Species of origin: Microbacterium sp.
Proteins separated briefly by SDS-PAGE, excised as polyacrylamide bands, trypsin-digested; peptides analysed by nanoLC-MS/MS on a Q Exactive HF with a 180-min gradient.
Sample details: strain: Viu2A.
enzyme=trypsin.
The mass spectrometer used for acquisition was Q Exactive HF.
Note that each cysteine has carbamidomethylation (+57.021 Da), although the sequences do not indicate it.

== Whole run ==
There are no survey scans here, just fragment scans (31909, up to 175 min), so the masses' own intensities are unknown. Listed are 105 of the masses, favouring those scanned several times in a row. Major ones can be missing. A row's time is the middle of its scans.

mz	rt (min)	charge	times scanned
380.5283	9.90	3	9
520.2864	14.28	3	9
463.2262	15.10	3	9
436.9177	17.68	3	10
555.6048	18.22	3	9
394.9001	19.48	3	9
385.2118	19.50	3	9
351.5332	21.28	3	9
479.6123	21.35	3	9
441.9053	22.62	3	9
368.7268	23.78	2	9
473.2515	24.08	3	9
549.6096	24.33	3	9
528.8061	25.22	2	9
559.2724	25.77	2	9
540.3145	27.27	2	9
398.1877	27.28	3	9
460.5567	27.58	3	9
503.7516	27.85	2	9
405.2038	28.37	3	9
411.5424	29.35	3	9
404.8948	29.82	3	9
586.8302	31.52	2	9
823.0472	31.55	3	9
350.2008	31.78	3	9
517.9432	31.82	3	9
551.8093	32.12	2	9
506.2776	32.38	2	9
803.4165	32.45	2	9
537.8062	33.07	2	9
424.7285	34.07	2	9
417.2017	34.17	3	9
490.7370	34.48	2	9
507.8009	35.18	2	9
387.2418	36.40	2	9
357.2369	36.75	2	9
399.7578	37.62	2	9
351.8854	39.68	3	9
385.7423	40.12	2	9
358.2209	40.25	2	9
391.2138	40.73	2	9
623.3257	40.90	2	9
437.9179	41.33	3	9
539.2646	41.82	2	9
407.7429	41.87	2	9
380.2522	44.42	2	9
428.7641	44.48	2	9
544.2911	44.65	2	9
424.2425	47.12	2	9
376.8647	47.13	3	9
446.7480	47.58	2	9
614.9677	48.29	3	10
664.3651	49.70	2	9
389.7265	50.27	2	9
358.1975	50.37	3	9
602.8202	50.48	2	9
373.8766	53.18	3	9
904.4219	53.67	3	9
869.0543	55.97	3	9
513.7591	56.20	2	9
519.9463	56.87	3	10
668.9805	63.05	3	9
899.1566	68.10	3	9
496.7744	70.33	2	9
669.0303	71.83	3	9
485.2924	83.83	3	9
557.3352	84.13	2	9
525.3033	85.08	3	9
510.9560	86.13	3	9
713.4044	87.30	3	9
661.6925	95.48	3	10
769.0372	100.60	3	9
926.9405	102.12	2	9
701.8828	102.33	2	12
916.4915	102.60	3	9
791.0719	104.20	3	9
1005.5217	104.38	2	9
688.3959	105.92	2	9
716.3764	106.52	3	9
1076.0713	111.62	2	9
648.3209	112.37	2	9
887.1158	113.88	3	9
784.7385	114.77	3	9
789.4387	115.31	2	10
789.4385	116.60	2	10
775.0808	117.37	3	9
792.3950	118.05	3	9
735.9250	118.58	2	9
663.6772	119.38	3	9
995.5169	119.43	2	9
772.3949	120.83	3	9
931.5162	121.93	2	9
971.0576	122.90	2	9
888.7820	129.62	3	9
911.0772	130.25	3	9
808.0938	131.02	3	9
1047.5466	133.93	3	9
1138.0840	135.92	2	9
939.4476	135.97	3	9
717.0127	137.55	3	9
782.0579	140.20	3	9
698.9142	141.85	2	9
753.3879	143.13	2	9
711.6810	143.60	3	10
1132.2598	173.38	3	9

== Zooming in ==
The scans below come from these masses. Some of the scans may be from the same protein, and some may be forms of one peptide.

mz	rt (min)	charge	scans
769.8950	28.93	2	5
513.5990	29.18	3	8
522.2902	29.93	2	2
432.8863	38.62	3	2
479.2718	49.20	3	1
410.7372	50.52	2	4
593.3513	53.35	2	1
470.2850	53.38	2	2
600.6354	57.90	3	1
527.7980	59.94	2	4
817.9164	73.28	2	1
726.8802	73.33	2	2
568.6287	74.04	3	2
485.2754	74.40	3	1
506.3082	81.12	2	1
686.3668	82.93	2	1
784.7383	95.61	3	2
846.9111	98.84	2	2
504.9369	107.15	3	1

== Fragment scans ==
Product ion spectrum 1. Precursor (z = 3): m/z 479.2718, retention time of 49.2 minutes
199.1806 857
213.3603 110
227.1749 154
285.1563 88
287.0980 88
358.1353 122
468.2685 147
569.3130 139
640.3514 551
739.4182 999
Matched peaks: {"a2": 199.18, "b2": 227.17, "int(NGI)": 285.16, "int(DNG)": 287.10, "int(ADNG)": 358.14, "y4": 468.27, "y5": 569.31, "y6": 640.35, "y7": 739.42}
Match: LLADNGIVATHGVR (good, 90%)

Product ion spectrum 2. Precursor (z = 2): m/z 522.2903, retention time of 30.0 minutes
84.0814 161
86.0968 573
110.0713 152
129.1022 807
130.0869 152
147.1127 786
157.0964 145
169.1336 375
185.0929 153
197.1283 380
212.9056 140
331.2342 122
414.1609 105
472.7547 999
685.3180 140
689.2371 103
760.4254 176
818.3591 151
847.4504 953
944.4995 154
Matched peaks: {"Imm-K-NH3": 84.08, "Imm-L/I": 86.10, "y1-H2O": 129.10, "y1-NH3": 130.09, "y1": 147.11, "int(PS-CO)": 157.10, "a2": 169.13, "int(PS)": 185.09, "b2": 197.13, "y3": 331.23, "int(PSND)": 414.16, "y9++": 472.75, "y7": 760.43, "y8": 847.45, "y9": 944.50}
Match: VPSNDTVAIK (firm, 98%)

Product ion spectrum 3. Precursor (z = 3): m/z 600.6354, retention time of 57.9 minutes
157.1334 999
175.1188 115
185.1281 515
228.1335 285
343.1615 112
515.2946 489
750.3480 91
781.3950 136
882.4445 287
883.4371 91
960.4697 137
Matched peaks: {"a2": 157.13, "y1": 175.12, "b2": 185.13, "int(VQ)": 228.13, "int(VQD)": 343.16, "y5": 515.29, "y13-NH3++": 750.35, "y7": 781.40, "y8": 882.44}
Match: AIVQDYVETHEPVGSR (good, 90%)

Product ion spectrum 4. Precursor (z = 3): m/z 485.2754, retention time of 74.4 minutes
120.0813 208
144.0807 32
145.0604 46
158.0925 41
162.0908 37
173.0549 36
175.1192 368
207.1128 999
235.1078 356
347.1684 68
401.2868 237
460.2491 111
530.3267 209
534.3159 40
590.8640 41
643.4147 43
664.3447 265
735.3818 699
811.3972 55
Matched peaks: {"a2": 145.06, "y1-NH3": 158.09, "b2": 173.05, "y1": 175.12, "y3": 401.29, "y4": 530.33, "y9++": 534.32, "y10++": 590.86, "y5": 643.41, "b8": 811.40}
Match: DGTLRGPNLELLR (fair, 75%) / DGTLRGPNIELLR (speculative, 25%)
These differ only by I and L, which have the same mass.

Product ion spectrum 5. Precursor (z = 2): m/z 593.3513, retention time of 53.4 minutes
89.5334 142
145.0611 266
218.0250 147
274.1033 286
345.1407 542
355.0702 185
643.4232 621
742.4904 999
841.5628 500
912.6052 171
Matched peaks: {"y6": 643.42, "y7": 742.49}
Match: FAPAGVLAPKSK (tentative, 60%)

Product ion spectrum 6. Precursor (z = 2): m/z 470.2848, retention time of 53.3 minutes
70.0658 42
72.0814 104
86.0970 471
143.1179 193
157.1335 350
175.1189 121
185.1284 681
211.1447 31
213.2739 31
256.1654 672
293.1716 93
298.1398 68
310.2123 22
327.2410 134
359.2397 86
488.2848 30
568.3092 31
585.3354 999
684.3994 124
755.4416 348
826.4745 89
Matched peaks: {"Imm-P": 70.07, "Imm-V": 72.08, "Imm-L/I": 86.10, "a2": 157.13, "y1": 175.12, "b2": 185.13, "b3": 256.17, "y5++": 293.17, "int(PEA)": 298.14, "y3": 359.24, "y4": 488.28, "y5-NH3": 568.31, "y5": 585.34, "y6": 684.40, "y7": 755.44, "y8": 826.47}
Match: LAAVPEALR (firm, 99%)

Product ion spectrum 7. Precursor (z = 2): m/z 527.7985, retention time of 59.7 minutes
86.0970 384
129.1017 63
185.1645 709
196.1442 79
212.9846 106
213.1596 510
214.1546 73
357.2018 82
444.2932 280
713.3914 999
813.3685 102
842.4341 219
Matched peaks: {"Imm-L/I": 86.10, "a2": 185.16, "b2": 213.16, "y7++": 357.20, "y4": 444.29, "y7": 713.39, "y8": 842.43}
Match: VLEPGDLGVR (good, 90%)

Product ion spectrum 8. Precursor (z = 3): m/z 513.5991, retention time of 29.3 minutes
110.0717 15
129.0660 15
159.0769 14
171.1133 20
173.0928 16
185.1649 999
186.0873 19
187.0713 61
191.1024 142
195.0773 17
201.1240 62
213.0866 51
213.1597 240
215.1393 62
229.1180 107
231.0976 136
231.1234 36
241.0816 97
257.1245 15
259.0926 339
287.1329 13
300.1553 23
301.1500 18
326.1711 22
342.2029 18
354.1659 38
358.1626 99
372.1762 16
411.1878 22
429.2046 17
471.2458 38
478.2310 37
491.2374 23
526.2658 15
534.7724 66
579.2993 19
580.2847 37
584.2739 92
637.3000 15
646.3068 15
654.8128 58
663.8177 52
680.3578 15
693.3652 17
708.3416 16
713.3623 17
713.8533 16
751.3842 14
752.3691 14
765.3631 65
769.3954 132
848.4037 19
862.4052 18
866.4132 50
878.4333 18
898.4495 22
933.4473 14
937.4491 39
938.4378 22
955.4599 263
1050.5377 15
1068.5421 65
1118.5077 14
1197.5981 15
Matched peaks: {"Imm-H": 110.07, "int(AG)": 129.07, "int(GE-CO)": 159.08, "int(IG)": 171.11, "y2-H2O": 173.09, "a2": 185.16, "int(GQ)": 186.09, "int(GE)": 187.07, "y2": 191.10, "int(VE-CO)": 201.12, "b2": 213.16, "int(VE)": 229.12, "int(EE-CO)": 231.10, "int(EE-H2O)": 241.08, "int(AGQ)": 257.12, "int(EE)": 259.09, "int(GQT)": 287.13, "int(EIG)": 300.16, "y3-H2O": 301.15, "b3": 342.20, "int(EEI-H2O)": 354.17, "int(VEE)": 358.16, "int(EEI)": 372.18, "y5-H2O": 429.20, "b4": 471.25, "y10++": 478.23, "y11-NH3++": 526.27, "y11++": 534.77, "y6": 584.27, "y13-H2O++": 654.81, "y13++": 663.82, "y8-H2O": 751.38, "y8": 769.40, "y10-H2O": 937.45, "y10-NH3": 938.44, "y10": 955.46, "y11-H2O": 1050.54, "y11": 1068.54, "y12": 1197.60}
Match: LVEEIGEGKHAGQTA (firm, 99%)

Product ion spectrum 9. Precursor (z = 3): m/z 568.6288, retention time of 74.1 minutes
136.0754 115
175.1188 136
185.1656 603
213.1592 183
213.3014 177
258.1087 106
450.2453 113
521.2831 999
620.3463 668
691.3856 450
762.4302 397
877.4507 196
Matched peaks: {"y1": 175.12, "a2": 185.17, "b2": 213.16, "int(ADA)": 258.11, "y3": 450.25, "y4": 521.28, "y5": 620.35, "y6": 691.39, "y7": 762.43, "y8": 877.45}
Match: IVADAATNADAAVAQFR (firm, 99%)

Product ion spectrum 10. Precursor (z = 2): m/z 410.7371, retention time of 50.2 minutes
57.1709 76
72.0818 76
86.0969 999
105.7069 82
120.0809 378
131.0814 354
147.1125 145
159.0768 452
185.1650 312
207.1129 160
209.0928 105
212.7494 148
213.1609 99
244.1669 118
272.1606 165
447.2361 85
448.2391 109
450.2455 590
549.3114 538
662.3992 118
Matched peaks: {"Imm-V": 72.08, "Imm-L/I": 86.10, "Imm-F": 120.08, "a2": 131.08, "b2": 159.08, "int(LV-CO)": 185.17, "int(LV)": 213.16, "a3": 244.17, "b3": 272.16, "y4": 450.25, "y5": 549.31, "y6": 662.40}
Match: SALVGFAR (good, 90%)

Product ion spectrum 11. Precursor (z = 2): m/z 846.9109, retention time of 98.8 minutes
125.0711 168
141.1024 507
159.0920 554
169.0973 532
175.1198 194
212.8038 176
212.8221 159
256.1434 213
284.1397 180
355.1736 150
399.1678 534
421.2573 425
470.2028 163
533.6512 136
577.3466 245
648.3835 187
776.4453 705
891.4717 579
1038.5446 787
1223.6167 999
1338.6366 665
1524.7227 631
Matched peaks: {"a2": 141.10, "Imm-W": 159.09, "b2": 169.10, "y1": 175.12, "int(PW-CO)": 256.14, "int(PW)": 284.14, "b3": 355.17, "int(PWD)": 399.17, "y3": 421.26, "b4": 470.20, "y5": 577.35, "y6": 648.38, "y7": 776.45, "y8": 891.47, "y9": 1038.54, "y11": 1223.62, "y12": 1338.64, "y13": 1524.72}
Match: APWDGQFDQAGVFVR (firm, 99%)

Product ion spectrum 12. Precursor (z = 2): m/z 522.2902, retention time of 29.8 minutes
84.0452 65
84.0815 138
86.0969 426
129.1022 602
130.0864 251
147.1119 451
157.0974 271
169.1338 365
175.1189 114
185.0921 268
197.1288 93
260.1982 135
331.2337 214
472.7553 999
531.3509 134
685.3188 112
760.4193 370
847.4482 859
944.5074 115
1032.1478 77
Same precursor as scan 2 and at about the same time. Shared peaks include that scan's b2, y1, y3, y7, y8, y9 and y9++.
Matched peaks: {"Imm-K-NH3": 84.08, "Imm-L/I": 86.10, "y1-H2O": 129.10, "y1-NH3": 130.09, "y1": 147.11, "int(PS-CO)": 157.10, "a2": 169.13, "int(PS)": 185.09, "b2": 197.13, "y2": 260.20, "y3": 331.23, "y9++": 472.76, "y5": 531.35, "y7": 760.42, "y8": 847.45, "y9": 944.51}
Match: VPSNDTVAIK (firm, 98%)

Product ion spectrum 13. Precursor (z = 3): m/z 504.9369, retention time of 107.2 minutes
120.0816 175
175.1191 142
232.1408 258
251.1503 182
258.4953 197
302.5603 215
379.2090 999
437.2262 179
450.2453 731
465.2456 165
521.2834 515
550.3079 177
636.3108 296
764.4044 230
Matched peaks: {"Imm-F": 120.08, "y1": 175.12, "y2": 232.14, "int(IH)": 251.15, "y3": 379.21, "b3": 437.23, "y4": 450.25, "int(HLVD)": 465.25, "y5": 521.28, "y6": 636.31, "b6": 764.40}
Match: WIHLVDLDAAFGR (firm, 99%)

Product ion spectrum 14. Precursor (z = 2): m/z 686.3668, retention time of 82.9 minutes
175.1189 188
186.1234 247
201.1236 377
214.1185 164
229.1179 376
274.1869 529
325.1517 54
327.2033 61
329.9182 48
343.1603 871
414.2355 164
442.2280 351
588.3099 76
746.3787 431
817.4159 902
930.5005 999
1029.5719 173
Matched peaks: {"y1": 175.12, "int(NV-CO)": 186.12, "a2": 201.12, "int(NV)": 214.12, "b2": 229.12, "y2": 274.19, "b3-H2O": 325.15, "int(LNV)": 327.20, "b3": 343.16, "a4": 414.24, "b4": 442.23, "y5": 588.31, "y7": 746.38, "y8": 817.42, "y9": 930.50, "y10": 1029.57}
Match: DLNVIASAAQDVR (firm, 99%)

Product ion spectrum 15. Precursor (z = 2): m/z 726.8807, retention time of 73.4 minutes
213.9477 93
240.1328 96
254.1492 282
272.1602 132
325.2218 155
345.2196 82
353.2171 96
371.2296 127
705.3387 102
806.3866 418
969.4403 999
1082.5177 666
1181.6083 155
Matched peaks: {"b3-H2O": 254.15, "b3": 272.16, "y3": 345.22, "b4-H2O": 353.22, "b4": 371.23, "y6": 705.34, "y7": 806.39, "y8": 969.44, "y9": 1082.52, "y10": 1181.61}
Match: LGTVLYTCAEGLR (firm, 99%)

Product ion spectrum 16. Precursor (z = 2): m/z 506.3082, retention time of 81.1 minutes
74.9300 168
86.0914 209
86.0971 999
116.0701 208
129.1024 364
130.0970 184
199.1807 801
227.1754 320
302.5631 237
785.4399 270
Matched peaks: {"Imm-L/I": 86.10, "y1": 116.07, "a2": 199.18, "b2": 227.18, "y7": 785.44}
Match: LLAILDEKP (good, 90%)

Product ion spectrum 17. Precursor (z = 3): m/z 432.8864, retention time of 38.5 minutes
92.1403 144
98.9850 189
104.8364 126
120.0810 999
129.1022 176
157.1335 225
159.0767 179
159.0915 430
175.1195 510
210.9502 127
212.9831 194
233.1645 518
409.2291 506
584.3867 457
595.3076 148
Matched peaks: {"b2": 159.08, "Imm-W": 159.09, "y1": 175.12, "y3": 409.23, "y4": 595.31}
Match: TGSGSAQLWPHR (good, 90%)

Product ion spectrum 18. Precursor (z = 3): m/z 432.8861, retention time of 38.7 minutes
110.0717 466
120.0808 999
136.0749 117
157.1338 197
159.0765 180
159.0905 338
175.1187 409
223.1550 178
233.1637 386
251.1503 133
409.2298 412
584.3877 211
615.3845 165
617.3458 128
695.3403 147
The same precursor as scan 17 and at about the same time. Shared peaks include that scan's b2, y1 and y3.
Matched peaks: {"Imm-H": 110.07, "b2": 159.08, "Imm-W": 159.09, "y1": 175.12, "y3": 409.23}
Match: TGSGSAQLWPHR (good, 90%)

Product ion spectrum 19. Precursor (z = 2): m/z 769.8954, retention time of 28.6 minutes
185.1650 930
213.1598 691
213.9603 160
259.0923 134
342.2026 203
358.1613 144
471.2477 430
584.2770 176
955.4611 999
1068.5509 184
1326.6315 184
Same neutral mass as scan 8, in a different charge state. The peaks in common include that scan's b2, b3, b4, y6, y10 and y11.
Matched peaks: {"a2": 185.17, "b2": 213.16, "int(EE)": 259.09, "b3": 342.20, "int(VEE)": 358.16, "b4": 471.25, "y6": 584.28, "y10": 955.46, "y11": 1068.55, "y13": 1326.63}
Match: LVEEIGEGKHAGQTA (good, 90%)

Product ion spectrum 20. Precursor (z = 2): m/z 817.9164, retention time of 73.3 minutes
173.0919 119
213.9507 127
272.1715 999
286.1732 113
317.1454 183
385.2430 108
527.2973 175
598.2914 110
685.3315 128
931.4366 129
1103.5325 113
Matched peaks: {"int(TA)": 173.09, "y2": 272.17, "y6": 598.29, "y7": 685.33, "y11": 1103.53}
Match: LPYASTAFVSPGGDPR (good, 90%)

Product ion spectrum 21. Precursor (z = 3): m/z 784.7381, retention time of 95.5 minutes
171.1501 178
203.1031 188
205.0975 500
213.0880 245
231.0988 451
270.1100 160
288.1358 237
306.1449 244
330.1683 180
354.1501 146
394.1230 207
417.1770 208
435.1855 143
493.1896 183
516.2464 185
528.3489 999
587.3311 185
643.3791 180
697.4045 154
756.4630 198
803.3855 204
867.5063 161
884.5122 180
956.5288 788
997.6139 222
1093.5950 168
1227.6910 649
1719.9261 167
Matched peaks: {"int(TE-CO)": 203.10, "b2": 205.10, "int(TE-H2O)": 213.09, "int(TE)": 231.10, "int(DGP)": 270.11, "b3-H2O": 288.14, "b3": 306.14, "int(TEV)": 330.17, "int(YDD)": 394.12, "b4-H2O": 417.18, "b4": 435.19, "int(VYDD)": 493.19, "b5-H2O": 516.25, "y5": 528.35, "y6": 643.38, "y7": 756.46, "y8-NH3": 867.51, "y8": 884.51, "y9": 997.61, "y11": 1227.69}
Match: FGTEVVYDDVTELQLDGPVKK (good, 90%)

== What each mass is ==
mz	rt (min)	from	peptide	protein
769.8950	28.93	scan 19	LVEEIGEGKHAGQTA	Type 1 glutamine amidotransferase (A0ACD4B430)
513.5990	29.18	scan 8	LVEEIGEGKHAGQTA	Type 1 glutamine amidotransferase (A0ACD4B430)
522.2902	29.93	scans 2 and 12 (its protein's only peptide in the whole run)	VPSNDTVAIK	hpcH (rests on one peptide)
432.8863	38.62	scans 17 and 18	TGSGSAQLWPHR	Transcription antitermination factor NusB (A0AAJ6ARH7)
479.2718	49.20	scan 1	LLADNGIVATHGVR	GntR family transcriptional regulator (A0AAJ6AMJ2)
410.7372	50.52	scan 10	SALVGFAR	Beta-ketoacyl-ACP reductase (A0ACD4BAD6)
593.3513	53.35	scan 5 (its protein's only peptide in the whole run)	FAPAGVLAPKSK (uncertain)	Type I restriction-modification system subunit M (A0ACD4B6Q2), if the peptide is right (rests on one peptide)
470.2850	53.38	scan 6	LAAVPEALR	DUF885 domain-containing protein (A0A4Y4B987)
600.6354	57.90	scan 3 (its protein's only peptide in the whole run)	AIVQDYVETHEPVGSR	hrcA (rests on one peptide)
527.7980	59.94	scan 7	VLEPGDLGVR	otsB
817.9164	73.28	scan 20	LPYASTAFVSPGGDPR	Transcription antitermination factor NusB (A0AAJ6ARH7)
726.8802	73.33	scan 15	LGTVLYTCAEGLR	metG
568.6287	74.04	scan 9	IVADAATNADAAVAQFR	metG
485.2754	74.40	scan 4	DGTLRGPNLELLR (I or L uncertain)	hisA
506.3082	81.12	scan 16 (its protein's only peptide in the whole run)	LLAILDEKP	Inositol-1-monophosphatase (A0A4Y4B8L8) (rests on one peptide)
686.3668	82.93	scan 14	DLNVIASAAQDVR	DUF885 domain-containing protein (A0A4Y4B987)
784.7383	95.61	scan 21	FGTEVVYDDVTELQLDGPVKK	trxB
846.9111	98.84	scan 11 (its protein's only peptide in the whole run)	APWDGQFDQAGVFVR	DUF1349 domain-containing protein (A0A4Y4B367) (rests on one peptide)
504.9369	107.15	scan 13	WIHLVDLDAAFGR	hisA

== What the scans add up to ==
- Scans 4 and 13: 2 peptides of 1-(5-phosphoribosyl)-5-[(5-phosphoribosylamino)methylideneamino] imidazole-4-carboxamide isomerase (hisA, A0A4Y4B3E9, Microbacterium maritypicum). These scans cover residues 54-66 and 178-190 of its 248 residues.
- Scans 6 and 14: 2 peptides of DUF885 domain-containing protein (MLI01_18650, A0A4Y4B987, Microbacterium maritypicum). These scans cover residues 100-112 and 133-141 of its 558 residues.
- Scans 9 and 15: 2 peptides of Methionine--tRNA ligase (metG, A0AAD3X567, Microbacterium maritypicum). These scans cover residues 396-412 and 454-466 of its 530 residues.
- Scans 17, 18 and 20: 2 peptides of Transcription antitermination factor NusB (PWF71_08155, A0AAJ6ARH7, Microbacterium maritypicum). These scans cover residues 240-255 and 463-474 of its 499 residues.